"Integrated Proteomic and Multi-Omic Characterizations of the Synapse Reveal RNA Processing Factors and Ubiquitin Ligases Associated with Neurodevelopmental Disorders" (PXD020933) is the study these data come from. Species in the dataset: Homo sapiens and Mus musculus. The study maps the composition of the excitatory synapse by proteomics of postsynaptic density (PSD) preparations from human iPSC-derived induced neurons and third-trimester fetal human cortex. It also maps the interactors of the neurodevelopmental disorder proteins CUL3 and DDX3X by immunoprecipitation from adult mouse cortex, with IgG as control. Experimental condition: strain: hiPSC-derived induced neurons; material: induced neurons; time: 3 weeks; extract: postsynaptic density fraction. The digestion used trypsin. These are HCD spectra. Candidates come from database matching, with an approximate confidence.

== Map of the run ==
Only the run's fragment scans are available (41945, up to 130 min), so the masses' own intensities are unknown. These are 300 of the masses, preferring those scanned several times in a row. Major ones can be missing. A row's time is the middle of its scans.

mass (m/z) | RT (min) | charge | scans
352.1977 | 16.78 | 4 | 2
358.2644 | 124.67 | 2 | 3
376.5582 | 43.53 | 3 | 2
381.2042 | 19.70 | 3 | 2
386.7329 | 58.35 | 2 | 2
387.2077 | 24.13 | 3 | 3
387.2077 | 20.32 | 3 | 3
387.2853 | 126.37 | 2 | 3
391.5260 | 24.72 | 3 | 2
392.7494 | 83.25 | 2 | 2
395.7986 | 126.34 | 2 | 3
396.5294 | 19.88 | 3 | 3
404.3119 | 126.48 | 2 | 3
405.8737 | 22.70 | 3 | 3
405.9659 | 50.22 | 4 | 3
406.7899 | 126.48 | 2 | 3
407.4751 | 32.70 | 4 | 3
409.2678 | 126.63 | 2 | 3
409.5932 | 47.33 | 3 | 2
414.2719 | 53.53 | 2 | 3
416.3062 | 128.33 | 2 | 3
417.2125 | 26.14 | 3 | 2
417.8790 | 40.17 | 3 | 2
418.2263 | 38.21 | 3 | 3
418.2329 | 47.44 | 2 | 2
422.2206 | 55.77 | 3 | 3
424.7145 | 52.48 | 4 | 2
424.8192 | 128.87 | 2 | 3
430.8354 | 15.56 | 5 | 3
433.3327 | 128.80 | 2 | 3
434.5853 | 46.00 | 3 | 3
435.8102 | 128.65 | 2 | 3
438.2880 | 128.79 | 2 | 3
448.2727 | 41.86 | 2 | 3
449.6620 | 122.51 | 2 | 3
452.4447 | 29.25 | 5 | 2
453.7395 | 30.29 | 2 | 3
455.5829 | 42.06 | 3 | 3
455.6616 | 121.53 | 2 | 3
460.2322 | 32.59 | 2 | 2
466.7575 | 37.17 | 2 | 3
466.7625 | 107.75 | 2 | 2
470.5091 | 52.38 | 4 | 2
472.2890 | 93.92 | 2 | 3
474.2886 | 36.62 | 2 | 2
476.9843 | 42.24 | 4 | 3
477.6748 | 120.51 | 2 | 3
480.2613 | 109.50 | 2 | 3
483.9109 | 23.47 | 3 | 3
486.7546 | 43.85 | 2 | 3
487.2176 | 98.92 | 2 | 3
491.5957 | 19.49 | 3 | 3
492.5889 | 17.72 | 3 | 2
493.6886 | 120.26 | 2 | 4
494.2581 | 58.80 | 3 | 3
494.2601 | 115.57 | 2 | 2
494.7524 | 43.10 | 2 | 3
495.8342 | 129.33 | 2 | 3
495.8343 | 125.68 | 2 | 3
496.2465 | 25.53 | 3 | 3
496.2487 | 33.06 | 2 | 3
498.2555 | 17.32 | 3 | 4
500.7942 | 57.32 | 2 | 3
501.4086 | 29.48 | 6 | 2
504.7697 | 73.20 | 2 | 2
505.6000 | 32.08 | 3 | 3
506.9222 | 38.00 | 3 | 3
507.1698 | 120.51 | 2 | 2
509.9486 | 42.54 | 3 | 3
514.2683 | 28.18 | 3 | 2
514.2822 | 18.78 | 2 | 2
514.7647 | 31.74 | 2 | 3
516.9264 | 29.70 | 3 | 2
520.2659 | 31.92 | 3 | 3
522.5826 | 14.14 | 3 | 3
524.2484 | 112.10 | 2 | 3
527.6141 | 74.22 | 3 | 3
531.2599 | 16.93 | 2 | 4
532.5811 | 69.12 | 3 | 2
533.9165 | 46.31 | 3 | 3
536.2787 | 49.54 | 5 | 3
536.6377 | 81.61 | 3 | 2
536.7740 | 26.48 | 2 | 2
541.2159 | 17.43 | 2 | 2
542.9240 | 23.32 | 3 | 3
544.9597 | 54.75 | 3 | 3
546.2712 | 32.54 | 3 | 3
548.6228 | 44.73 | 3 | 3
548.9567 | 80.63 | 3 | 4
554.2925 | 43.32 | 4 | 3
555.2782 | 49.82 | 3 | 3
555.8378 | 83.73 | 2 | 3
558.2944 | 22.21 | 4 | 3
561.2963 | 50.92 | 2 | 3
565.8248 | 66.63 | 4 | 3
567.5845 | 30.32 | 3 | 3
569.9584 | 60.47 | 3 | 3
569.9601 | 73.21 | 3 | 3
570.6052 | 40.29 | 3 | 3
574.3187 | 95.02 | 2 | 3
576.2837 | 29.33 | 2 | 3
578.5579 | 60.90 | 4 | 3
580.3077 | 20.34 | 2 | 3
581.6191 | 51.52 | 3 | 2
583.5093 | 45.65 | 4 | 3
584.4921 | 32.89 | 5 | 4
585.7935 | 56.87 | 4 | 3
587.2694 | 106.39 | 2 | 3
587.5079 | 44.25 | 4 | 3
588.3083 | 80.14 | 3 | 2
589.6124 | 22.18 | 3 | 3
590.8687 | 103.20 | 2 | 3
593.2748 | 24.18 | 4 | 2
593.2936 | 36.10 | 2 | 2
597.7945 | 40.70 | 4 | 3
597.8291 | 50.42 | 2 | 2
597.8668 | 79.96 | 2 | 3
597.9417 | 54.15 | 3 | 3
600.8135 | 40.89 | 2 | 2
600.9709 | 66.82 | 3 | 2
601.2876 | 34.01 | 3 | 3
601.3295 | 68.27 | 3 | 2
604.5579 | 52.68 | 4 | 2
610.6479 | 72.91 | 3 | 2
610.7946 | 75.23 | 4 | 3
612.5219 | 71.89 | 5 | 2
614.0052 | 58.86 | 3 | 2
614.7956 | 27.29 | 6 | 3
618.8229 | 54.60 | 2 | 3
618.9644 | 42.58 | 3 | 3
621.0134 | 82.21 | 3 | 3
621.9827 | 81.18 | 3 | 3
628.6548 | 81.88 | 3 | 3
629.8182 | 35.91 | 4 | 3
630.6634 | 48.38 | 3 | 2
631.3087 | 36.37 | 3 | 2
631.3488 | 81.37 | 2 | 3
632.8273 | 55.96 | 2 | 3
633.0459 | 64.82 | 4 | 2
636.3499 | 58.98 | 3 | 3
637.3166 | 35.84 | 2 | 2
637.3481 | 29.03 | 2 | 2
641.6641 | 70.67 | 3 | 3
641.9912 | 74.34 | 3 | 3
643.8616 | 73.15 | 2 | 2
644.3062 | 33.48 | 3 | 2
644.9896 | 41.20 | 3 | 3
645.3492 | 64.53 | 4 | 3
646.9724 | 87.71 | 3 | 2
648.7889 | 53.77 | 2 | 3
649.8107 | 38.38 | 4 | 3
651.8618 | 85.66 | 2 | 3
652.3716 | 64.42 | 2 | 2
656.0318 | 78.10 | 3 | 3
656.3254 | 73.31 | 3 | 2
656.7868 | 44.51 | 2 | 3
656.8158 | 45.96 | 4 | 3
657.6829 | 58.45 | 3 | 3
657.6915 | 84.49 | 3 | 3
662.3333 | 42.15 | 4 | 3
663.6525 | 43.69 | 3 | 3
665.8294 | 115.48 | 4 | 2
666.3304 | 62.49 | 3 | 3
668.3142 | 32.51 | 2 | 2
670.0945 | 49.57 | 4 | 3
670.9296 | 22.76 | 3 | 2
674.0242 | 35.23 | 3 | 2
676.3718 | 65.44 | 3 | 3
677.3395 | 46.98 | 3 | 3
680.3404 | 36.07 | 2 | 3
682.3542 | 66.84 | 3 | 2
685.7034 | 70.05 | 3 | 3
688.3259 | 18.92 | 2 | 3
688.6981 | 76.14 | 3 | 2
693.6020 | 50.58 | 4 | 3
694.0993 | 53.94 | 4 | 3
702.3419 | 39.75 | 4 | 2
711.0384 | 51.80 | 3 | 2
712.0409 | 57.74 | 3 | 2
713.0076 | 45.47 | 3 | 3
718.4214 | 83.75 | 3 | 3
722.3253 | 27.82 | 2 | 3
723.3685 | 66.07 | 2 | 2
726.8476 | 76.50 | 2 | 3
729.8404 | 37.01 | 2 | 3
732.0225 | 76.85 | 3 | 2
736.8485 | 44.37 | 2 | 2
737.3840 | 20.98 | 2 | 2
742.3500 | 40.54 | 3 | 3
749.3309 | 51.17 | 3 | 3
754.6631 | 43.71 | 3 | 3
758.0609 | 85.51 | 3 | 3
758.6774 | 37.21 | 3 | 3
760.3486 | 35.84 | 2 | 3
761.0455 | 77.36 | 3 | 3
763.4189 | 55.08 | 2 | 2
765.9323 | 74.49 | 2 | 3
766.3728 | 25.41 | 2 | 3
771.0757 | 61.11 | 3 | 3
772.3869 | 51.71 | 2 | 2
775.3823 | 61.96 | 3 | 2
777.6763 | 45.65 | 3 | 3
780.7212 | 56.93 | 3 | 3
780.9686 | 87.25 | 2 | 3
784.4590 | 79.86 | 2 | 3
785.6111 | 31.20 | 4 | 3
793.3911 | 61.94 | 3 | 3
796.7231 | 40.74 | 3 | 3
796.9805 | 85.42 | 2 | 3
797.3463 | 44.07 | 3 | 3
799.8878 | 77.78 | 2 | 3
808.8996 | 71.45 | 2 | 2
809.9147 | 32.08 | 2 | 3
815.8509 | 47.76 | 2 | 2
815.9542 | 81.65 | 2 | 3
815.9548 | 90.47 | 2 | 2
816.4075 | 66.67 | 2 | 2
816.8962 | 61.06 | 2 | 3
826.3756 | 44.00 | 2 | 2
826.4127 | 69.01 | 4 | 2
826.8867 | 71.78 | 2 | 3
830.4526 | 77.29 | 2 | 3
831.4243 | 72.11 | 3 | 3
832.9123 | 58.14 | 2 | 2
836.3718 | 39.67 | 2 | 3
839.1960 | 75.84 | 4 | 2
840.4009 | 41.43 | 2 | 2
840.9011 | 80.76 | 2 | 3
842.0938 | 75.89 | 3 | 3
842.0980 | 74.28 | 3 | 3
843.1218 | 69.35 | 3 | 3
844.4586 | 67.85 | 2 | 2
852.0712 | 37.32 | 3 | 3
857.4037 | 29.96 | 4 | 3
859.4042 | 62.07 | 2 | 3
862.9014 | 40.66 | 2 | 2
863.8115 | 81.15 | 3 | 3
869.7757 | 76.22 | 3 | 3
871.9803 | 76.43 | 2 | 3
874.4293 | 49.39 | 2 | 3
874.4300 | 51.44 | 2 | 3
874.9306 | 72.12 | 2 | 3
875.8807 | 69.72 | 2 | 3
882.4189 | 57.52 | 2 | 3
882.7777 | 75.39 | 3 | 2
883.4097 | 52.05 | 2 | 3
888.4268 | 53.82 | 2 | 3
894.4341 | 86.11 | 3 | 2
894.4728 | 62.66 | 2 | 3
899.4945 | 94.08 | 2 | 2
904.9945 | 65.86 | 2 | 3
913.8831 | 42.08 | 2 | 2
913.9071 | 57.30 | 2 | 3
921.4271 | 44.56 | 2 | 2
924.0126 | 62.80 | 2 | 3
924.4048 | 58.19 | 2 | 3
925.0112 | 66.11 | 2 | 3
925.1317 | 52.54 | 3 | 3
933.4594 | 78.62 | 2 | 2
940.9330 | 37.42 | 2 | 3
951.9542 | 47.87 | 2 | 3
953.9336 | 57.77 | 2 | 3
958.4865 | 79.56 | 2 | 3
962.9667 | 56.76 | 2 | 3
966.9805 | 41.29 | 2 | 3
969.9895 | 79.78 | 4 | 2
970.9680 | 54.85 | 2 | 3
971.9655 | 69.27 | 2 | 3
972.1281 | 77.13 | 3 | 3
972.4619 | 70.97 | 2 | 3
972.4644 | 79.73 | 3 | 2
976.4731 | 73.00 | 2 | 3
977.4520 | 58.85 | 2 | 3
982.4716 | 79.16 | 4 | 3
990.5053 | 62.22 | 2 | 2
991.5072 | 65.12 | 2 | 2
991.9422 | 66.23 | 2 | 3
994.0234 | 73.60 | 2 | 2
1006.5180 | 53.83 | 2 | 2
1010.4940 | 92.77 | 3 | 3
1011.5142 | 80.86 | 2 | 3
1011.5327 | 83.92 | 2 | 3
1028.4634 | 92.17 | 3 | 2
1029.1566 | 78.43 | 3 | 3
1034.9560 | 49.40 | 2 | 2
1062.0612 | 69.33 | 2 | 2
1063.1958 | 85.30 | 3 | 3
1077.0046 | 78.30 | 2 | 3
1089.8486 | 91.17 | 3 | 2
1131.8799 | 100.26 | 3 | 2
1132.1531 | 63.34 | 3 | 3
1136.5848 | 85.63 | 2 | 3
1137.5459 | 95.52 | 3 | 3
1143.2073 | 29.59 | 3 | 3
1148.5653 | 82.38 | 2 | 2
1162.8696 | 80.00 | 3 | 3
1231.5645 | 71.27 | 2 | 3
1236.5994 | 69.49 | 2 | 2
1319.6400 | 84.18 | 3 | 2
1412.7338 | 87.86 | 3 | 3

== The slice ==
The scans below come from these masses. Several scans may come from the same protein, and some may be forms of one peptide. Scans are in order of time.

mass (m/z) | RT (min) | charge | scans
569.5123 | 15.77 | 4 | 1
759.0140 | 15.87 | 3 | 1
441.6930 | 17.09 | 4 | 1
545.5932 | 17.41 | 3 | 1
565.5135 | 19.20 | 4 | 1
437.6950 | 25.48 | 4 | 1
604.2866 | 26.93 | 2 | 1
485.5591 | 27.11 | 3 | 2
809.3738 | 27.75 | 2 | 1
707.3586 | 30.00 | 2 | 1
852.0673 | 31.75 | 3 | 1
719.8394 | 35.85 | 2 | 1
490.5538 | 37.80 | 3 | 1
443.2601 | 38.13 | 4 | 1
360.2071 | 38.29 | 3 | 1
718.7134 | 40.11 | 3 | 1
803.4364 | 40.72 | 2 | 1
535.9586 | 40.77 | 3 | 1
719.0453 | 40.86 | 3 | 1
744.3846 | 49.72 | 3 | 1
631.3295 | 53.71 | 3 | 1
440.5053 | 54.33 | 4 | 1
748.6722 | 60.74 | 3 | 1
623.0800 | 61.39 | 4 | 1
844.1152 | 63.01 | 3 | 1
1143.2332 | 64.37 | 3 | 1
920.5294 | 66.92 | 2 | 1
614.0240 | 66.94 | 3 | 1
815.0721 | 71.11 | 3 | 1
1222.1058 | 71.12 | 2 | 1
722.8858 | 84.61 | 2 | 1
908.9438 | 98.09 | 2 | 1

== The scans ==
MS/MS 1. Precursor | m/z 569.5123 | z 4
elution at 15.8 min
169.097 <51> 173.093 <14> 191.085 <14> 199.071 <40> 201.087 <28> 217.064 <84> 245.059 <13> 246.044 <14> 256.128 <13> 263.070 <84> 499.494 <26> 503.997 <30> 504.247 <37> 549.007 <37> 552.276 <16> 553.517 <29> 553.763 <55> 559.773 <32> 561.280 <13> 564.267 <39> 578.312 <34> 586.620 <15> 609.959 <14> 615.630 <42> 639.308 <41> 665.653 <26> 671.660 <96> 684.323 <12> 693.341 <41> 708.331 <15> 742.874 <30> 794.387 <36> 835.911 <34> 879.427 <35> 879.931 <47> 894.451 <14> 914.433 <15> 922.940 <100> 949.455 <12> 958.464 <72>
Proposed sequence: M[+15.9949]DPASSGEGRPVSGHTDTTASAK (confidence 90%)
Explained peaks: 169.097 internal PA | 173.093 internal TA | 199.071 b2-CH4SO | 245.059 b2-H2O | 256.128 internal PAS | 263.070 b2 | 503.997 y21⁴⁺ | 504.247 y21⁴⁺ M+1 | 578.312 y6 | 586.620 y18³⁺ | 615.630 y19³⁺ | 639.308 y20³⁺ | 671.660 y21³⁺ | 693.341 y7 | 742.874 y15²⁺ | 794.387 y8 | 835.911 y17²⁺ | 879.427 y18²⁺ | 879.931 y18²⁺ M+1 | 922.940 y19²⁺ | 949.455 y20-H2O²⁺ | 958.464 y20²⁺

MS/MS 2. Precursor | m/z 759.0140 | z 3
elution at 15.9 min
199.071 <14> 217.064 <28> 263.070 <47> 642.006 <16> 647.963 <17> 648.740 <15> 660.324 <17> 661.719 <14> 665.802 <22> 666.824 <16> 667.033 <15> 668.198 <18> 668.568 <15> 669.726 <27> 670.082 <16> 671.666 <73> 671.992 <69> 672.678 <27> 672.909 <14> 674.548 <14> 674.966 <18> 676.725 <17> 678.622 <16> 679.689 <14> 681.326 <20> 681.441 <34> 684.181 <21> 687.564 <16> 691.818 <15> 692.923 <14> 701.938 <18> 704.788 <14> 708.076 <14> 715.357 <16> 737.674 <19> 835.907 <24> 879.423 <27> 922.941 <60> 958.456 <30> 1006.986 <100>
The same neutral mass as scan 1, at another charge and at about the same time. Recurring here: that scan's b2, y17²⁺, y18²⁺, y19²⁺ and y20²⁺.
Proposed sequence: M[+15.9949]DPASSGEGRPVSGHTDTTASAK (confidence 60%)
Explained peaks: 199.071 b2-CH4SO | 263.070 b2 | 835.907 y17²⁺ | 879.423 y18²⁺ | 922.941 y19²⁺ | 958.456 y20²⁺ | 1006.986 y21²⁺

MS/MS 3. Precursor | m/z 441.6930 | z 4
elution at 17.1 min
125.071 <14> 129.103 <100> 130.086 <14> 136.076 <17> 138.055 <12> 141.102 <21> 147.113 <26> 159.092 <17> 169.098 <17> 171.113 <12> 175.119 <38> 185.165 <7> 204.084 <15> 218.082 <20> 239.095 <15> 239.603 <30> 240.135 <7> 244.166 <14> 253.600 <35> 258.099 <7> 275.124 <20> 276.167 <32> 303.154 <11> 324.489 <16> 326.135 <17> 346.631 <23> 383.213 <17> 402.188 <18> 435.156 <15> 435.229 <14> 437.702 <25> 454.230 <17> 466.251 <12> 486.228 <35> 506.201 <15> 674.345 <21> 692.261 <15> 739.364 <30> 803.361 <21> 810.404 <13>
Proposed sequence: HHC[+57.0215]AADTPASWM[+15.9949]HAR (confidence 99%)
Explained peaks: 159.092 imm W | 175.119 y1 | 218.082 b3²⁺ | 253.600 b4²⁺ | 275.124 b2 | 324.489 y8³⁺ | 346.631 b6²⁺ | 383.213 y3 | 402.188 y6²⁺ | 435.156 b3 | 437.702 y7²⁺ | 454.230 y8-CH4SO²⁺ | 466.251 y4-CH4SO | 486.228 y8²⁺ | 506.201 b4 | 692.261 b6 | 739.364 y6-CH4SO | 803.361 y6 | 810.404 y7-CH4SO

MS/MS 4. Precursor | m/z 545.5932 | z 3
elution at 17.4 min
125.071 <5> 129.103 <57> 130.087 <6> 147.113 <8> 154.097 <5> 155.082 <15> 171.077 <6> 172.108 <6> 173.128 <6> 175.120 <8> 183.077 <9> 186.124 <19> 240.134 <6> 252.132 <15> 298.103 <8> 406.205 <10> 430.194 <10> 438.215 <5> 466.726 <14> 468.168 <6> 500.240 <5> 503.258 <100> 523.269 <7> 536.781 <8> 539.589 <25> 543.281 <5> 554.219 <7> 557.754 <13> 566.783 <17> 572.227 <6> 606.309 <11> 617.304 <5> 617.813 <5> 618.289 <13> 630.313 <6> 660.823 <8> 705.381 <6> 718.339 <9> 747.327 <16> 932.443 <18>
Proposed sequence: QADSTSIGKEDPGSSR (confidence 99%)
Explained peaks: 155.082 internal PG | 172.108 a2 | 175.120 y1 | 183.077 b2-NH3 | 186.124 internal GK | 252.132 y5²⁺ | 298.103 b3-NH3 | 406.205 y4 | 430.194 internal GKED | 438.215 y8²⁺ | 466.726 y9²⁺ | 500.240 b10-H2O²⁺ | 503.258 y5 | 523.269 y10²⁺ | 539.589 parent-H2O³⁺ | 557.754 b11-H2O²⁺ | 566.783 y11²⁺ | 572.227 b6-H2O | 617.304 y12²⁺ | 618.289 y6 | 660.823 y13²⁺ | 718.339 y14²⁺ | 747.327 y7 | 932.443 y9

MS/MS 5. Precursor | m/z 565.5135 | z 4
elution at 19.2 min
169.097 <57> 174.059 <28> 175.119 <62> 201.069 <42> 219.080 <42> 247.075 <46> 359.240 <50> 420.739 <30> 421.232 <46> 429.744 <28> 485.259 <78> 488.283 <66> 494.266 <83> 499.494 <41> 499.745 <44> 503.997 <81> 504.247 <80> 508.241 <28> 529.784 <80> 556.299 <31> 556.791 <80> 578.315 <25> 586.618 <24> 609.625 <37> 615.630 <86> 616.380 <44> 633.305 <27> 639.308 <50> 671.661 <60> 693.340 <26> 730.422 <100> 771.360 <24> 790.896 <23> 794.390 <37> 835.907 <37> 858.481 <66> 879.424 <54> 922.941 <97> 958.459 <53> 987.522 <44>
Relative to scan 1, this peptide measures about 16.00 Da lighter. The peaks in common include that scan's y18²⁺, y18³⁺, y19²⁺, y19³⁺, y20²⁺, y20³⁺, y21³⁺ and y21⁴⁺. Moved by the same mass: scan 1's b2 to 247.075.
Proposed sequence: MDPASSGEGRPVSGHTDTTASAK (confidence 90%)
Explained peaks: 219.080 a2 | 247.075 b2 | 503.997 y21⁴⁺ | 504.247 y21⁴⁺ M+1 | 578.315 y6 | 586.618 y18³⁺ | 615.630 y19³⁺ | 639.308 y20³⁺ | 671.661 y21³⁺ | 693.340 y7 | 794.390 y8 | 835.907 y17²⁺ | 879.424 y18²⁺ | 922.941 y19²⁺ | 958.459 y20²⁺

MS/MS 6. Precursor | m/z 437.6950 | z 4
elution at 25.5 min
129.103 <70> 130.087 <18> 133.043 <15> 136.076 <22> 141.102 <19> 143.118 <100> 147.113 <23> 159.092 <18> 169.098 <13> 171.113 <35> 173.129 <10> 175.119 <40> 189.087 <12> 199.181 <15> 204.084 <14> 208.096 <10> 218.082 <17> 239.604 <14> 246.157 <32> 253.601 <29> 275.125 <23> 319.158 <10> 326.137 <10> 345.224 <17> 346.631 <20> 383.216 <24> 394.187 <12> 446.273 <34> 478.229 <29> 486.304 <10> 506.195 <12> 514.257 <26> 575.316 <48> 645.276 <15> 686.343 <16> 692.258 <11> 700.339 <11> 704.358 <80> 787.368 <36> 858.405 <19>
Compared with scan 3, this peptide measures about 15.99 Da lighter. Shared peaks include scan 3's b2, b3²⁺, b4, b4²⁺, b6, b6²⁺, y1 and y3. Moved by the same mass, divided by the ion's charge: that scan's y6 to 787.368, y6²⁺ to 394.187, y8²⁺ to 478.229, y8³⁺ to 319.158.
Proposed sequence: HHC[+57.0215]AADTPASWMHAR (confidence 99%)
Explained peaks: 133.043 imm C(cam) | 159.092 imm W | 175.119 y1 | 218.082 b3²⁺ | 246.157 y2 | 253.601 b4²⁺ | 275.125 b2 | 319.158 y8³⁺ | 346.631 b6²⁺ | 383.216 y3 | 394.187 y6²⁺ | 478.229 y8²⁺ | 506.195 b4 | 514.257 y4 | 692.258 b6 | 700.339 y5 | 787.368 y6 | 858.405 y7

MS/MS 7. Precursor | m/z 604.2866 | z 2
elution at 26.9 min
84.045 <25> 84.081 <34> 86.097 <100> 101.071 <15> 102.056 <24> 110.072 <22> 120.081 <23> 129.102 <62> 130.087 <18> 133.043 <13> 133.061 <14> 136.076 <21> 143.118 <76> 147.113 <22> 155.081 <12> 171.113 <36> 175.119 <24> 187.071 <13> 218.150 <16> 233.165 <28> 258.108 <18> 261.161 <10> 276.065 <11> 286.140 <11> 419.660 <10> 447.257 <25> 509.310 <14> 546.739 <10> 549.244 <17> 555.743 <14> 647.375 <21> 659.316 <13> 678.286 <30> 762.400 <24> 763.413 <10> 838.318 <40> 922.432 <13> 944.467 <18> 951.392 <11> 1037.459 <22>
Proposed sequence: GLDC[+57.0215]DTVTQAK (confidence 99%)
Explained peaks: 84.045 imm Q-NH3 | 84.081 imm K-NH3 | 86.097 imm L/I | 101.071 imm Q | 129.102 y1-H2O | 130.087 y1-NH3 | 133.043 imm C(cam) | 143.118 a2 | 147.113 y1 | 171.113 b2 | 218.150 y2 | 276.065 internal DC[+57.0215] | 286.140 b3 | 447.257 y4 | 647.375 y6 | 762.400 y7 | 922.432 y8 | 1037.459 y9
Another precursor seems to contribute: EGALC[+57.0215]EENMR/2 at m/z 604.76, with 175.119 y1 | 187.071 b2 | 258.108 b3 | 549.244 y4 | 678.286 y5 | 838.318 y6

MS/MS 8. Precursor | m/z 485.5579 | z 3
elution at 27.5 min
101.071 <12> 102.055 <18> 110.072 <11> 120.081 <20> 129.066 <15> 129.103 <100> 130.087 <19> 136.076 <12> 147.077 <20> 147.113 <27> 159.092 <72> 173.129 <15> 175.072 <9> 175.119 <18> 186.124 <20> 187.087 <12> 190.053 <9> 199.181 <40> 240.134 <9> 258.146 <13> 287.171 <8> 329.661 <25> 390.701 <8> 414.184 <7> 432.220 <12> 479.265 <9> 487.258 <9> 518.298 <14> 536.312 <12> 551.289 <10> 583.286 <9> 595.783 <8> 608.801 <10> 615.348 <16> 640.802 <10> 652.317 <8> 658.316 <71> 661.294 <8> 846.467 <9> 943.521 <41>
Proposed sequence: SSDDRNPM[+15.9949]FLEK (confidence 90%)
Explained peaks: 102.055 imm E | 120.081 imm F | 129.103 y1-H2O | 130.087 y1-NH3 | 147.077 a2 | 147.113 y1 | 175.072 b2 | 258.146 y2-H2O | 390.701 y6²⁺ | 518.298 y4-H2O | 536.312 y4 | 551.289 y9-CH4SO²⁺ | 583.286 y9²⁺ | 608.801 y10-CH4SO²⁺ | 640.802 y10²⁺

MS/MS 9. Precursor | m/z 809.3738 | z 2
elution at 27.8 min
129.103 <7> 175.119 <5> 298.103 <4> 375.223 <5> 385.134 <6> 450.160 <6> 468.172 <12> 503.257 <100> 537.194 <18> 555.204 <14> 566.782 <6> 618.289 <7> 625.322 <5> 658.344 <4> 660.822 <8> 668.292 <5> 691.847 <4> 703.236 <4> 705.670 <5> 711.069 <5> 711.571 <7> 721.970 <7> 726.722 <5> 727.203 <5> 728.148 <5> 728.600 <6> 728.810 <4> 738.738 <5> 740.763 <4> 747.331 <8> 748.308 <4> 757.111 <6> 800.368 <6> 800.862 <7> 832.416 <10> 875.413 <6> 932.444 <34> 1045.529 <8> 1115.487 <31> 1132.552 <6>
Against scan 4, this peptide measures about 17.02 Da lighter. The peaks in common include that scan's y1, y5, y6, y7, y9, y11²⁺ and y13²⁺.
Proposed sequence: [-17.0265]-QADSTSIGKEDPGSSR (confidence 99%)
Explained peaks: 175.119 y1 | 298.103 b3 | 385.134 b4 | 468.172 b5-H2O | 503.257 y5 | 555.204 b6-H2O | 566.782 y11²⁺ | 618.289 y6 | 660.822 y13²⁺ | 668.292 b7-H2O | 747.331 y7 | 800.368 parent-H2O²⁺ | 800.862 parent-NH3²⁺ | 875.413 y8 | 932.444 y9 | 1045.529 y10 | 1115.487 b11 | 1132.552 y11

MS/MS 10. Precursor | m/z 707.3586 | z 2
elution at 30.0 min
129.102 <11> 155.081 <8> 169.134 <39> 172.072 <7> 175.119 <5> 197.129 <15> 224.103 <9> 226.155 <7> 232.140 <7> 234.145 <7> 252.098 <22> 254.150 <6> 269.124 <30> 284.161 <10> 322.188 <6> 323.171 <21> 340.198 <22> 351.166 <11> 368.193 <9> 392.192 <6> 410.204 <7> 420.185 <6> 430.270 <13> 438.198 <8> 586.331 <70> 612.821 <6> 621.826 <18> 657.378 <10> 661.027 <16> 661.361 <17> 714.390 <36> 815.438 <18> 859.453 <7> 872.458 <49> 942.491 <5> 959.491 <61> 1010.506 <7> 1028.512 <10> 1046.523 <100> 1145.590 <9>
Proposed sequence: NGPVSSGTGAPGSLGR (confidence 99%)
Explained peaks: 155.081 internal GP | 169.134 internal PV-CO | 172.072 b2 | 175.119 y1 | 197.129 internal PV | 232.140 y2 | 252.098 b3-NH3 | 254.150 internal GPV | 269.124 b3 | 284.161 internal PVS | 340.198 a4 | 351.166 b4-NH3 | 368.193 b4 | 438.198 b5-NH3 | 586.331 y6 | 612.821 y14-H2O²⁺ | 621.826 y14²⁺ | 714.390 y8 | 815.438 y9 | 872.458 y10 | 959.491 y11 | 1028.512 y12-H2O | 1046.523 y12 | 1145.590 y13

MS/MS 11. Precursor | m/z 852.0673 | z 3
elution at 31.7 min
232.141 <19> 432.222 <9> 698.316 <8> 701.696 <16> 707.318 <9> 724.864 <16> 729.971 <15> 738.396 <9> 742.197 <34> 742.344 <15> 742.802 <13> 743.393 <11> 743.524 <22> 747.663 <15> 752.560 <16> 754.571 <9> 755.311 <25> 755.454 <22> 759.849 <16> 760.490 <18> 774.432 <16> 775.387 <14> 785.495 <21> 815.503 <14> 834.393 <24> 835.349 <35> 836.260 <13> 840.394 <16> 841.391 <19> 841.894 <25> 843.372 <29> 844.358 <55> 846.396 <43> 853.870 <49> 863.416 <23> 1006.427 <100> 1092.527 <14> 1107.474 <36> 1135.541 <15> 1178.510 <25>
Proposed sequence: [+42.0106]-ENSGAAEKPVTIHATPEGTSEAC[+57.0215]R (confidence 30%)
Explained peaks: 846.396 parent-NH3³⁺ | 863.416 y16²⁺ | 1006.427 y9 | 1107.474 y10 | 1178.510 y11

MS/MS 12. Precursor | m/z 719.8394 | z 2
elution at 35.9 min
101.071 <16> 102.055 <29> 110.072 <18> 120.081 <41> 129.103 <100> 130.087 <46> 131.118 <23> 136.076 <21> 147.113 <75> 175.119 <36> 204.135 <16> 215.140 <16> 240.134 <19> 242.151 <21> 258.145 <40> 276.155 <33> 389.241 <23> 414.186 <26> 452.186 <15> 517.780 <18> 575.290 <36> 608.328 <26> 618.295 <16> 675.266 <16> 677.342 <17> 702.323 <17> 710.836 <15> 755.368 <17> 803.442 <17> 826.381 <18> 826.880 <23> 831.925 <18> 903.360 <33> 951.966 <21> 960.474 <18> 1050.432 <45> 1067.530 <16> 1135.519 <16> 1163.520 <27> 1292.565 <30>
Proposed sequence: SSDDRNPMFLEK (confidence 99%)
Explained peaks: 102.055 imm E | 120.081 imm F | 129.103 y1-H2O | 130.087 y1-NH3 | 147.113 y1 | 258.145 y2-H2O | 276.155 y2 | 389.241 y3 | 452.186 b8²⁺ | 517.780 y8²⁺ | 575.290 y9²⁺ | 618.295 internal PMFLE | 675.266 b6 | 710.836 parent-H2O²⁺ | 903.360 b8 | 1050.432 b9 | 1135.519 a10 | 1163.520 b10 | 1292.565 b11

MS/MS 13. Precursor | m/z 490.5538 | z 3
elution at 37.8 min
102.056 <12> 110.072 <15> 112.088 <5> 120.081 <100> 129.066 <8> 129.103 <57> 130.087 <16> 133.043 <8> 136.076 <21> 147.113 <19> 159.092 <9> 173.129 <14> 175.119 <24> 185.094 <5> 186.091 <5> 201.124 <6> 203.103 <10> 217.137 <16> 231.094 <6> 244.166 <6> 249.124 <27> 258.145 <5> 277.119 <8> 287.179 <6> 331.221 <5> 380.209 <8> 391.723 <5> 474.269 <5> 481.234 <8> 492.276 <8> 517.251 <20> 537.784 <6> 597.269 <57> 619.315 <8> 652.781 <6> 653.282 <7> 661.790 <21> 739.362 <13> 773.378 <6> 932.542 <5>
Proposed sequence: FEC[+57.0215]GWC[+57.0215]VAERR (confidence 99%)
Explained peaks: 102.056 imm E | 112.088 imm R-NH3 | 120.081 imm F | 133.043 imm C(cam) | 159.092 imm W | 175.119 y1 | 249.124 a2 | 277.119 b2 | 331.221 y2 | 517.251 y8²⁺ | 597.269 y9²⁺ | 652.781 y10-H2O²⁺ | 653.282 y10-NH3²⁺ | 661.790 y10²⁺ | 773.378 y6-NH3

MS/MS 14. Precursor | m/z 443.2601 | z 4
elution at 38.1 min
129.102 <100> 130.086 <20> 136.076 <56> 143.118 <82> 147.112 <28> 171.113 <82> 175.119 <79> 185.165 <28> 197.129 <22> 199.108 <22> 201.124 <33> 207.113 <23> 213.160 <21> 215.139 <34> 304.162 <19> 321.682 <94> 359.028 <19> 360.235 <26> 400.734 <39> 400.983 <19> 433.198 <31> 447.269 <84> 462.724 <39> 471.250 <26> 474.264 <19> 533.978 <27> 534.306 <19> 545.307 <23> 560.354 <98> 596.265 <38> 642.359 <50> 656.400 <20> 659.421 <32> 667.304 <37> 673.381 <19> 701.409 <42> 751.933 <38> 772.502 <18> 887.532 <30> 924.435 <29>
Proposed sequence: VAPTSAEKVDLVLSGKR (confidence 99%)
Explained peaks: 143.118 a2 | 171.113 b2 | 175.119 y1 | 185.165 internal LV-CO | 199.108 internal PT | 201.124 internal LS | 213.160 internal LV | 360.235 y3 | 400.734 y15⁴⁺ | 400.983 y15⁴⁺ M+1 | 447.269 y4 | 533.978 y15³⁺ | 560.354 y5 | 659.421 y6 | 701.409 y13²⁺ | 751.933 y14²⁺ | 772.502 y7 | 887.532 y8

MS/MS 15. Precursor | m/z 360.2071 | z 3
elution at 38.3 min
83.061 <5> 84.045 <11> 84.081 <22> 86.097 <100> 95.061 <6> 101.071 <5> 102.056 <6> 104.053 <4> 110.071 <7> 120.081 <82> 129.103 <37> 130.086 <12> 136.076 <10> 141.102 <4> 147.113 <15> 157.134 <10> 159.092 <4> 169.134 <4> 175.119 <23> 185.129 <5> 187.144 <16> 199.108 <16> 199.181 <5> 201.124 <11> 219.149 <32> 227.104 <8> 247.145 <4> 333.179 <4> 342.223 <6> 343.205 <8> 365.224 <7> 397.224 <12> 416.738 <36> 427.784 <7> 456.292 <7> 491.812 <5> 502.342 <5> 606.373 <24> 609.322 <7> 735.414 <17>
Proposed sequence: FVPEGFKVR (confidence 99%)
Explained peaks: 84.045 imm E-H2O | 84.081 imm K-NH3 | 102.056 imm E | 120.081 imm F | 175.119 y1 | 219.149 a2 | 247.145 b2 | 416.738 y7²⁺ | 606.373 y5 | 735.414 y6

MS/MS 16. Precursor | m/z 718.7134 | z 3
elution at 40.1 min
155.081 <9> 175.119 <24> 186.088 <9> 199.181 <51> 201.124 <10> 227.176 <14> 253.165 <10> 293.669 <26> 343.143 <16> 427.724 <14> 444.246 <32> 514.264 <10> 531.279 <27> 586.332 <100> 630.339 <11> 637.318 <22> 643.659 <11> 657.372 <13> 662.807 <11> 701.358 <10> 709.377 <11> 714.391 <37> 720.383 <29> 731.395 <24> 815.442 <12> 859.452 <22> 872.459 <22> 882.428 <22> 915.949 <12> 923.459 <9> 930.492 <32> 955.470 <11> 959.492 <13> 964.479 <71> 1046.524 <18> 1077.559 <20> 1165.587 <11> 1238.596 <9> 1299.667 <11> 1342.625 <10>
Against scan 10, this peptide measures about 740.42 Da heavier. Shared peaks include scan 10's y1, y6, y8, y9, y10, y11 and y12.
Proposed sequence: LIPGSSGKN[+0.9840]GPVSSGTGAPGSLGR (confidence 85%)
Explained peaks: 155.081 internal PG | 175.119 y1 | 199.181 a2 | 201.124 internal SL | 227.176 b2 | 293.669 y6²⁺ | 427.724 y10-H2O²⁺ | 514.264 internal PGSSGK | 586.332 y6 | 657.372 y7 | 714.391 y8 | 815.442 y9 | 872.459 y10 | 915.949 y21²⁺ | 955.470 y22-H2O²⁺ | 959.492 y11 | 964.479 y22²⁺ | 1046.524 y12 | 1077.559 parent²⁺ | 1299.667 y15

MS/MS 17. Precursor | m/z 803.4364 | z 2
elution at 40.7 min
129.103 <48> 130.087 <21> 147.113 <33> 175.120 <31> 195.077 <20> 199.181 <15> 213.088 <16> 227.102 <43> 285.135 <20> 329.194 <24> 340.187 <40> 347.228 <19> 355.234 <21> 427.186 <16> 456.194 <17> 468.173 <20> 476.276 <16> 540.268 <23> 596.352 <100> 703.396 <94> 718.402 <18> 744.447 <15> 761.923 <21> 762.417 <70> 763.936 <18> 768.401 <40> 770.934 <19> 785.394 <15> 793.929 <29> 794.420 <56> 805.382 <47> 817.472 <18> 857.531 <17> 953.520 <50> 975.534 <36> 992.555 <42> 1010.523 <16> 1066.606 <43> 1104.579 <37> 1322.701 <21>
Proposed sequence: AEPEILGKGDPVAPGR (confidence 99%)
Explained peaks: 175.120 y1 | 329.194 y3 | 340.187 internal PEI | 427.186 b4 | 540.268 b5 | 596.352 y6 | 703.396 y14²⁺ | 768.401 y8 | 953.520 y10 | 1010.523 b10 | 1066.606 y11

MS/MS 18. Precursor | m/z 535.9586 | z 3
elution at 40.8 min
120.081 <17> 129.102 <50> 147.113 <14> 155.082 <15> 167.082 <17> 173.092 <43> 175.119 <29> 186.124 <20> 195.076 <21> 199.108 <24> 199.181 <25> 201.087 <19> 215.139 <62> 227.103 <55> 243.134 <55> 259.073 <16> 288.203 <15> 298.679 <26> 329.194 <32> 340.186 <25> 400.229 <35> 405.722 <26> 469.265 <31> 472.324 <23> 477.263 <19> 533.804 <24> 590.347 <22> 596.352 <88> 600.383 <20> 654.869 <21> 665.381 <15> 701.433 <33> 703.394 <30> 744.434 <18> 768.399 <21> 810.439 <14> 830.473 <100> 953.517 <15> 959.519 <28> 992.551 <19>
The same neutral mass as scan 17, in a different charge state and at about the same time. The peaks in common include scan 17's y1, y3, y6, y8, y10 and y14²⁺.
Proposed sequence: AEPEILGKGDPVAPGR (confidence 99%)
Explained peaks: 173.092 a2 | 175.119 y1 | 201.087 b2 | 298.679 y6²⁺ | 329.194 y3 | 340.186 internal PEI | 400.229 y4 | 469.265 y14³⁺ | 477.263 y10²⁺ | 533.804 y11²⁺ | 590.347 y12²⁺ | 596.352 y6 | 654.869 y13²⁺ | 703.394 y14²⁺ | 768.399 y8 | 953.517 y10

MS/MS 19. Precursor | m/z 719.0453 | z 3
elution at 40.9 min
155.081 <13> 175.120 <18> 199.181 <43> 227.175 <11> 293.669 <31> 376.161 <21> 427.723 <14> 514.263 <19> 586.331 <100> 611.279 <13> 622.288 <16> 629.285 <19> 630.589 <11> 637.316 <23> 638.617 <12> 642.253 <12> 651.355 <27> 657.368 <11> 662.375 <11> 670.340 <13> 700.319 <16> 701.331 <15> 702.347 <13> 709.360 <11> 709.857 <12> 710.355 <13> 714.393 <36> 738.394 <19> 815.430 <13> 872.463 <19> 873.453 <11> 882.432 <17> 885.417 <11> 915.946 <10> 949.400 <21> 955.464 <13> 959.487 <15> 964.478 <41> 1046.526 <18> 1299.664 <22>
Proposed sequence: LIPGSSGKN[+0.9840]GPVSSGTGAPGSLGR at M+1 (confidence 90%)
Explained peaks: 155.081 internal PG | 175.120 y1 | 199.181 a2 | 227.175 b2 | 293.669 y6²⁺ | 427.723 y10-H2O²⁺ | 514.263 internal PGSSGK | 586.331 y6 | 657.368 y7 | 670.340 b15²⁺ | 714.393 y8 | 815.430 y9 | 872.463 y10 | 915.946 y21²⁺ | 955.464 y22-H2O²⁺ | 959.487 y11 | 964.478 y22²⁺ | 1046.526 y12 | 1299.664 y15

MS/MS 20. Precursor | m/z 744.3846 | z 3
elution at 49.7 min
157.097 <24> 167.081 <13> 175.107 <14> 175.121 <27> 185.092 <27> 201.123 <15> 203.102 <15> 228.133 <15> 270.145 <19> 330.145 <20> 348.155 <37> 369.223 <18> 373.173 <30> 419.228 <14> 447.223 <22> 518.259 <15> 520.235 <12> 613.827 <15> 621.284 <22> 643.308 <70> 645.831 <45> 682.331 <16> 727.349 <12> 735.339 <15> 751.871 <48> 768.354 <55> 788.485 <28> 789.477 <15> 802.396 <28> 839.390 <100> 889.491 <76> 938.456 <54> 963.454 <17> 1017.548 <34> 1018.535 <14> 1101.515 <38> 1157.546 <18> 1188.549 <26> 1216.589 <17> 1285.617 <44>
Proposed sequence: LSSLNLTPDPEM[+15.9949]EPPPKPPR (confidence 90%)
Explained peaks: 175.121 y1 | 201.123 b2 | 270.145 b3-H2O | 369.223 y3 | 613.827 y11-CH4SO²⁺ | 645.831 y11²⁺ | 751.871 y13²⁺ | 788.485 y7 | 802.396 y14²⁺

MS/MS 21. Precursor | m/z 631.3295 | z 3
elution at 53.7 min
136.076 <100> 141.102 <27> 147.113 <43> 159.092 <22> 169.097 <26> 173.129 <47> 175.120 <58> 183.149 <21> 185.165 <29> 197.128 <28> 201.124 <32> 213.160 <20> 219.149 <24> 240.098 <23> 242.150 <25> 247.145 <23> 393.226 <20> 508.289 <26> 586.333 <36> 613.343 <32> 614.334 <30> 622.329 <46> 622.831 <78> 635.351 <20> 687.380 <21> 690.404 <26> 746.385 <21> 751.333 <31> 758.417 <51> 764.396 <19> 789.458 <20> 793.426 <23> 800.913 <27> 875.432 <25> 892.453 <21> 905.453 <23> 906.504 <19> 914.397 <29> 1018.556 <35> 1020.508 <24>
Proposed sequence: YKDEILAALEKDEQAR (confidence 90%)
Explained peaks: 136.076 imm Y | 175.120 y1 | 622.329 y11²⁺ | 746.385 y6 | 800.913 y14²⁺ | 875.432 y7

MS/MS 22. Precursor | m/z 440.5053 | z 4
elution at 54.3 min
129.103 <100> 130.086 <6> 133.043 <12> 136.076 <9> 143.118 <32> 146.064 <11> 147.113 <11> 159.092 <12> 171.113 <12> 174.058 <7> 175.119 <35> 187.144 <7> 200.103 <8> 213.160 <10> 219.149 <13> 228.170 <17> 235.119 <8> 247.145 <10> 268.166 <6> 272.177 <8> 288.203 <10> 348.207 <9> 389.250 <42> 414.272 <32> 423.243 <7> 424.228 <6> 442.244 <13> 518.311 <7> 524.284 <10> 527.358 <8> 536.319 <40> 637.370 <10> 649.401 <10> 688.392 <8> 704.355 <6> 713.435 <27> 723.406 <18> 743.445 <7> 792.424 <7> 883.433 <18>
Proposed sequence: VKPPKESALC[+57.0215]LFTLR (confidence 90%)
Explained peaks: 133.043 imm C(cam) | 175.119 y1 | 228.170 b2 | 288.203 y2 | 389.250 y3 | 518.311 y4-H2O | 536.319 y4 | 649.401 y5

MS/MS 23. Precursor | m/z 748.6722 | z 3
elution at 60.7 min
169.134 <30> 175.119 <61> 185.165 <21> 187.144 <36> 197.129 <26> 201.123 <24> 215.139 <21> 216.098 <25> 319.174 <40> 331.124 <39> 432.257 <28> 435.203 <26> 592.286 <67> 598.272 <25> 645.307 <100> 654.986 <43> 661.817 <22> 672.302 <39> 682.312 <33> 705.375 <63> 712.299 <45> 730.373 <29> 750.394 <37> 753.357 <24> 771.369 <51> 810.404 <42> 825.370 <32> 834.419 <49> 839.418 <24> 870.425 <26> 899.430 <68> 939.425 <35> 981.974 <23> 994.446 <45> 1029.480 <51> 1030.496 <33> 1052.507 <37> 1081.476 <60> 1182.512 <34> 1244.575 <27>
Proposed sequence: VPVESC[+57.0215]VQYTSC[+57.0215]ELC[+57.0215]LGSR (confidence 90%)
Explained peaks: 169.134 a2 | 175.119 y1 | 197.129 b2 | 319.174 y3 | 432.257 y4 | 592.286 y5 | 672.302 b6 | 705.375 y6 | 753.357 b7-H2O | 771.369 b7 | 834.419 y7 | 899.430 b8 | 994.446 y8 | 1081.476 y9 | 1182.512 y10

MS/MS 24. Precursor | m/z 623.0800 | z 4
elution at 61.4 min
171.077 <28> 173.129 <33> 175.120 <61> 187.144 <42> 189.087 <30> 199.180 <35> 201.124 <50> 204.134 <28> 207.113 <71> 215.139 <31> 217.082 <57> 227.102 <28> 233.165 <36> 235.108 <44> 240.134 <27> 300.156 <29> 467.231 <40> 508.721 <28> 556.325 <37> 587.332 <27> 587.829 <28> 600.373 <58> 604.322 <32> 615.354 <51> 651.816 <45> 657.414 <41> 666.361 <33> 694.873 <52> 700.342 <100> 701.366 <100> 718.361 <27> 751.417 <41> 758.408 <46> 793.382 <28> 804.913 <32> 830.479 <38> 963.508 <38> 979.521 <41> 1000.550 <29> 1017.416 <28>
Proposed sequence: TDLTSLKNVDPMSSGKVDPVSLGK at M+1 (confidence 55%); else TDLTSLKN[+0.9840]VDPMSSGKVDPVSLGK (confidence 5%)
Explained peaks, taking the likeliest candidate: 189.087 a2 | 204.134 y2 | 217.082 b2 | 587.332 y12²⁺ | 587.829 y12²⁺ M+1 | 600.373 y6 | 701.366 y14²⁺

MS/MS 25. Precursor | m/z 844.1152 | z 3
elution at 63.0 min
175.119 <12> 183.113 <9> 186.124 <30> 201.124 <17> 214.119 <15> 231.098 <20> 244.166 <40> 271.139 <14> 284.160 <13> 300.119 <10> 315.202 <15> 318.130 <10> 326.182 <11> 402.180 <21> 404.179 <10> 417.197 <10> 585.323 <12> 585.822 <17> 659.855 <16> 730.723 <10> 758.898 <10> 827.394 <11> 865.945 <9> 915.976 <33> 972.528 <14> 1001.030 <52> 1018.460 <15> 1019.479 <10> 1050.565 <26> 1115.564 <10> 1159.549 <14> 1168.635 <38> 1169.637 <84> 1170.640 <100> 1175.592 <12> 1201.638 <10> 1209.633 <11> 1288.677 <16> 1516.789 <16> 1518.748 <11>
Proposed sequence: ISTEVGITNVDLSTVDKDQSIAPK (confidence 90%)
Explained peaks: 183.113 b2-H2O | 201.124 b2 | 244.166 y2 | 284.160 b3-H2O | 300.119 internal STE-H2O | 315.202 y3 | 318.130 internal STE | 417.197 internal STEV | 758.898 y14²⁺ | 915.976 y17²⁺ | 972.528 y18²⁺ | 1001.030 y19²⁺ | 1050.565 y20²⁺ | 1201.638 y11 | 1288.677 y12 | 1516.789 y14

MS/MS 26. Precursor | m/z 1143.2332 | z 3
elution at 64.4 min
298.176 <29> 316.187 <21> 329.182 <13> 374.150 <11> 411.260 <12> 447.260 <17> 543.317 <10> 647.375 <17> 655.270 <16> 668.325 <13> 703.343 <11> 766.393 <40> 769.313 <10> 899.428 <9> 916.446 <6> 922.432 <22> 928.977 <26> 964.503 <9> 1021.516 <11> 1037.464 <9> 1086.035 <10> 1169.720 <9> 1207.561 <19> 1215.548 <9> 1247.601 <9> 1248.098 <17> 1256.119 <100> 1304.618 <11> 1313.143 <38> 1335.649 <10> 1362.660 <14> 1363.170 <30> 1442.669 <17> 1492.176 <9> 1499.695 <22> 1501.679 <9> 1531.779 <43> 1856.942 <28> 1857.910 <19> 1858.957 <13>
Proposed sequence: TLTLNC[+57.0215]VNPENENAPEVPVKGLDC[+57.0215]DTVTQAK at M+1 (confidence 99%)
Explained peaks: 298.176 b3-H2O | 316.187 b3 | 329.182 y3-NH3 | 374.150 internal NC[+57.0215]V | 411.260 b4-H2O | 447.260 y4 | 543.317 b5 | 647.375 y6 | 655.270 internal PENENA | 668.325 y12²⁺ | 703.343 b6 | 766.393 y14²⁺ | 899.428 b8-NH3 | 916.446 b8 | 922.432 y8 | 928.977 y17²⁺ | 964.503 y18²⁺ | 1021.516 y19²⁺ | 1037.464 y9 | 1086.035 y20²⁺ | 1207.561 y11 | 1247.601 y23-NH3²⁺ | 1248.098 y23-NH3²⁺ M+1 | 1256.119 y23²⁺ | 1304.618 y24-NH3²⁺ | 1313.143 y24²⁺ | 1335.649 y12 | 1362.660 y25²⁺ | 1363.170 y25²⁺ M+1 | 1442.669 y26²⁺ | 1499.695 b13 | 1531.779 y14 | 1856.942 y17

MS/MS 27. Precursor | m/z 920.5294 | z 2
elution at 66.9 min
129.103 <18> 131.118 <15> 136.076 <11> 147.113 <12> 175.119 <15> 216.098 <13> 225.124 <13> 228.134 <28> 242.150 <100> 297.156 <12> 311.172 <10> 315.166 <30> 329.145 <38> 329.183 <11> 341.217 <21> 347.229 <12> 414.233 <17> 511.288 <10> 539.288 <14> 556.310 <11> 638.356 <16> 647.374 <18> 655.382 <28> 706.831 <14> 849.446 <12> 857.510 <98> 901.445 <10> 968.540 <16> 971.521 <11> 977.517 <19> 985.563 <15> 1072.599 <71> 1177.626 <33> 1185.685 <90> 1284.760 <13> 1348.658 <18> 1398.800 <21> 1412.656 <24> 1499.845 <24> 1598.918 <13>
Proposed sequence: LQVTNVLSQPLTQATVK (confidence 99%)
Explained peaks: 129.103 y1-H2O | 147.113 y1 | 216.098 internal TN | 225.124 b2-NH3 | 228.134 internal QV | 242.150 b2 | 297.156 internal VTN-H2O | 311.172 internal QVT-H2O | 315.166 internal VTN | 329.183 internal QVT | 341.217 b3 | 347.229 y3 | 414.233 internal VTNV | 511.288 internal PLTQA | 539.288 b5-NH3 | 556.310 b5 | 638.356 b6-NH3 | 647.374 y6 | 655.382 b6 | 857.510 y8 | 968.540 y9-NH3 | 985.563 y9 | 1072.599 y10 | 1185.685 y11 | 1284.760 y12 | 1398.800 y13 | 1499.845 y14 | 1598.918 y15

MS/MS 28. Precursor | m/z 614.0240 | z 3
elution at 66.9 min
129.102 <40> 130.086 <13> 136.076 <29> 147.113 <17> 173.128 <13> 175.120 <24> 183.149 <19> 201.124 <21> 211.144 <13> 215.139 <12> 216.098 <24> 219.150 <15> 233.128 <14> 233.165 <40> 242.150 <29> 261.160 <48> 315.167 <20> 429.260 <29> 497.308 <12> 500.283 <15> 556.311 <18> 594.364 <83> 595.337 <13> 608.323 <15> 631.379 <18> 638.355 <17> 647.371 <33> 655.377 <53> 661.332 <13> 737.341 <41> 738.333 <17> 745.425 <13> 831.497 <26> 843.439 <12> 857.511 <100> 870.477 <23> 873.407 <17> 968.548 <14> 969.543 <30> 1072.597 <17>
Same neutral mass as scan 27, at another charge and at about the same time. Recurring here: that scan's b2, b5, b6, y1, y6, y8 and y10.
Proposed sequence: LQVTNVLSQPLTQATVK (confidence 90%)
Explained peaks: 129.102 y1-H2O | 130.086 y1-NH3 | 147.113 y1 | 201.124 y4-NH3²⁺ | 242.150 b2 | 315.167 internal VTN | 429.260 y8²⁺ | 556.311 b5 | 638.355 b6-NH3 | 647.371 y6 | 655.377 b6 | 857.511 y8 | 968.548 y9-NH3 | 1072.597 y10

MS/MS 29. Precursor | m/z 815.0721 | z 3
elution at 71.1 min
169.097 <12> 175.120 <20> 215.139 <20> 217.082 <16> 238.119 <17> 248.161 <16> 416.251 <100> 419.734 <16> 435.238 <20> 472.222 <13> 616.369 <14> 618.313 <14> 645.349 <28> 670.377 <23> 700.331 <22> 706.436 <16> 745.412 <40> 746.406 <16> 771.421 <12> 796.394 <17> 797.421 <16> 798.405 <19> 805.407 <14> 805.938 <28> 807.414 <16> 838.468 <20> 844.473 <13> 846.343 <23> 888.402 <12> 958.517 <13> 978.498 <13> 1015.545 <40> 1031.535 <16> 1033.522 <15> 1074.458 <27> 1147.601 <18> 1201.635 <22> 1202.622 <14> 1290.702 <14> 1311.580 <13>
Proposed sequence: LDPTC[+57.0215]LGMADPASVGNVETVPATK (confidence 90%)
Explained peaks: 169.097 internal PA | 248.161 y2 | 416.251 y4 | 472.222 internal PTC[+57.0215]L | 616.369 y6 | 700.331 b6 | 745.412 y7 | 844.473 y8 | 888.402 b8 | 958.517 y9 | 1015.545 y10 | 1074.458 b10 | 1201.635 y12 | 1311.580 b13-H2O

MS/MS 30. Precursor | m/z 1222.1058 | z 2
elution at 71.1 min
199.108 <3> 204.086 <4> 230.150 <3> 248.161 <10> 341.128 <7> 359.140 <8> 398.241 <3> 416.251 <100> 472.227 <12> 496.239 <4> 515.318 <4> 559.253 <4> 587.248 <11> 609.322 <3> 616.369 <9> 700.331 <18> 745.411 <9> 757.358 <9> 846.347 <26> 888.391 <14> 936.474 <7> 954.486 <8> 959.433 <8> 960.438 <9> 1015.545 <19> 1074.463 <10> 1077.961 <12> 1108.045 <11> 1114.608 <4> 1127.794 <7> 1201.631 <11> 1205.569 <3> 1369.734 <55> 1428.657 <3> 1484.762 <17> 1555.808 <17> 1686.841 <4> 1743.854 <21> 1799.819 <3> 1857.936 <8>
The same neutral mass as scan 29, in a different charge state and at about the same time. The peaks in common include that scan's b8, b10, y2, y4, y6, y7, y10 and y12.
Proposed sequence: LDPTC[+57.0215]LGMADPASVGNVETVPATK (confidence 90%)
Explained peaks: 199.108 internal PT | 230.150 y2-H2O | 248.161 y2 | 341.128 internal PTC[+57.0215]-H2O | 359.140 internal PTC[+57.0215] | 398.241 y4-H2O | 416.251 y4 | 515.318 y5 | 559.253 a5 | 587.248 b5 | 616.369 y6 | 700.331 b6 | 745.411 y7 | 757.358 b7 | 888.391 b8 | 959.433 b9 | 960.438 b9 M+1 | 1015.545 y10 | 1074.463 b10 | 1108.045 y22²⁺ | 1114.608 y11 | 1201.631 y12 | 1369.734 y14 | 1428.657 b14 | 1484.762 y15 | 1555.808 y16 | 1686.841 y17 | 1743.854 y18

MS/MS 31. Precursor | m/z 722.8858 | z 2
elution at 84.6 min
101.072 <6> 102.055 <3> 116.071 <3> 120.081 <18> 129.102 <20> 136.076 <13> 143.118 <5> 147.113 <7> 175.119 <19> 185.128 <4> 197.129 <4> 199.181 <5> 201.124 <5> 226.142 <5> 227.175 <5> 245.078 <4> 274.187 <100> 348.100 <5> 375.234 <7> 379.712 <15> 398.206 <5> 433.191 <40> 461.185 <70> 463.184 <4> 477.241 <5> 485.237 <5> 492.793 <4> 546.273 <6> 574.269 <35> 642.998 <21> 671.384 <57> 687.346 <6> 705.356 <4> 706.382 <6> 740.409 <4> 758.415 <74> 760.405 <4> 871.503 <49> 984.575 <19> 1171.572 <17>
Proposed sequence: C[+39.9949]FGLLLSPGKDVR (confidence 70%)
Explained peaks: 120.081 imm F | 175.119 y1 | 199.181 internal LL-CO | 201.124 internal LS | 227.175 internal LL | 274.187 y2 | 348.100 b3 | 379.712 y7²⁺ | 398.206 internal PGKD | 433.191 a4 | 461.185 b4 | 492.793 y9²⁺ | 546.273 a5 | 574.269 b5 | 671.384 y6 | 687.346 b6 | 740.409 y7-H2O | 758.415 y7 | 871.503 y8 | 984.575 y9 | 1171.572 b11

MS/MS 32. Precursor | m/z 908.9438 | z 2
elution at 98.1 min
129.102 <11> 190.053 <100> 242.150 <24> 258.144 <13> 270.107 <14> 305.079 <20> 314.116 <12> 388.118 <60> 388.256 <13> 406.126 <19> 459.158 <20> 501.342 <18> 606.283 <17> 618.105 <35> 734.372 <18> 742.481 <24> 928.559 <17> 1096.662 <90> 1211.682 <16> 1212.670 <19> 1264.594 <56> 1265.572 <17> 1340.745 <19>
Proposed sequence: [+42.0106]-M[+15.9949]DTAEDPAWLQLLQK (confidence 99%)
Explained peaks: 129.102 y1-H2O | 190.053 b1 | 242.150 internal LQ | 258.144 y2-NH3 | 305.079 b2 | 388.118 b3-H2O | 388.256 y3 | 406.126 b3 | 459.158 b4-H2O | 501.342 y4 | 742.481 y6 | 928.559 y7 | 1096.662 y9 | 1211.682 y10 | 1340.745 y11

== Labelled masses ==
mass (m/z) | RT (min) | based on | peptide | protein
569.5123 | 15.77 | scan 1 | M[+15.9949]DPASSGEGRPVSGHTDTTASAK | GPRIN1
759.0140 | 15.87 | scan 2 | M[+15.9949]DPASSGEGRPVSGHTDTTASAK (uncertain) | GPRIN1, if the peptide is right
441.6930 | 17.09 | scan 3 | HHC[+57.0215]AADTPASWM[+15.9949]HAR | PLXNA1
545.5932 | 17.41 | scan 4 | QADSTSIGKEDPGSSR | GPRIN1
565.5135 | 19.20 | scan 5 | MDPASSGEGRPVSGHTDTTASAK | GPRIN1
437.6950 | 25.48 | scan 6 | HHC[+57.0215]AADTPASWMHAR | PLXNA1
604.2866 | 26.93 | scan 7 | GLDC[+57.0215]DTVTQAK | PLXNA1
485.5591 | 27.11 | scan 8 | SSDDRNPM[+15.9949]FLEK | GPRIN1
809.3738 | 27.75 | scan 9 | [-17.0265]-QADSTSIGKEDPGSSR | GPRIN1
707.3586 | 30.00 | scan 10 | NGPVSSGTGAPGSLGR | GPRIN1
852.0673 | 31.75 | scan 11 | [+42.0106]-ENSGAAEKPVTIHATPEGTSEAC[+57.0215]R (only a guess) | IGF2BP2, if the peptide is right
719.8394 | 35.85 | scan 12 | SSDDRNPMFLEK | GPRIN1
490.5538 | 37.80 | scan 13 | FEC[+57.0215]GWC[+57.0215]VAERR | PLXNA1
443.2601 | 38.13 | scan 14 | VAPTSAEKVDLVLSGKR | GPRIN1
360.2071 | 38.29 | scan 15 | FVPEGFKVR | MICAL1
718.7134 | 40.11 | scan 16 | LIPGSSGKN[+0.9840]GPVSSGTGAPGSLGR | GPRIN1
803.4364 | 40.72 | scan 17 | AEPEILGKGDPVAPGR | GPRIN1
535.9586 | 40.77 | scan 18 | AEPEILGKGDPVAPGR | GPRIN1
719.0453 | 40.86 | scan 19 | LIPGSSGKN[+0.9840]GPVSSGTGAPGSLGR at M+1 | GPRIN1
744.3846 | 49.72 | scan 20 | LSSLNLTPDPEM[+15.9949]EPPPKPPR | MICAL1
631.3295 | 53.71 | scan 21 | YKDEILAALEKDEQAR | PLXNA1
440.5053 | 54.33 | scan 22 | VKPPKESALC[+57.0215]LFTLR | PLXNA1
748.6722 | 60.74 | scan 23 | VPVESC[+57.0215]VQYTSC[+57.0215]ELC[+57.0215]LGSR | PLXNA1
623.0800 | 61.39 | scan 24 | TDLTSLKNVDPMSSGKVDPVSLGK at M+1 (uncertain) | GPRIN1, if the peptide is right
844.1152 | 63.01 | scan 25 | ISTEVGITNVDLSTVDKDQSIAPK | RPN2
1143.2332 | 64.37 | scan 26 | TLTLNC[+57.0215]VNPENENAPEVPVKGLDC[+57.0215]DTVTQAK at M+1 | PLXNA1
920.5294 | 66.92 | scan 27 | LQVTNVLSQPLTQATVK | RPN2
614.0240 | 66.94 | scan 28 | LQVTNVLSQPLTQATVK | RPN2
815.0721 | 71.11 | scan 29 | LDPTC[+57.0215]LGMADPASVGNVETVPATK | GPRIN1
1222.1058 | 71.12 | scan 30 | LDPTC[+57.0215]LGMADPASVGNVETVPATK | GPRIN1
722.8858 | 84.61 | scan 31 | C[+39.9949]FGLLLSPGKDVR (uncertain) | RABGAP1, if the peptide is right
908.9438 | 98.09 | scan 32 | [+42.0106]-M[+15.9949]DTAEDPAWLQLLQK | GPRIN1

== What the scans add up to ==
- Scans 1, 4, 5, 8, 9, 10, 12, 14, 16, 17, 18, 19, 29, 30 and 32: 9 peptides of G protein-regulated inducer of neurite outgrowth 1 (GPRIN1, Q7Z2K8). These scans cover residues 1-15, 141-152, 160-175, 185-200, 273-289, 321-368 and 377-399 of its 1008 residues. Scans 2 and 24 may belong here too.
- Scans 3, 6, 7, 13, 21, 22, 23 and 26: 7 peptides of Plexin-A1 (PLXNA1, Q9UIW2). These scans cover residues 349-363, 510-528, 826-836, 841-855, 1502-1532 and 1862-1877 of its 1896 residues.
- Scans 15 and 20: 2 peptides of [F-actin]-monooxygenase MICAL1 (MICAL1, Q8TDZ2). These scans cover residues 222-230 and 816-835 of its 1067 residues.
- Scans 25, 27 and 28: 2 peptides of Dolichyl-diphosphooligosaccharide--protein glycosyltransferase subunit 2 (RPN2, P04844). These scans cover residues 290-306 and 369-392 of its 631 residues.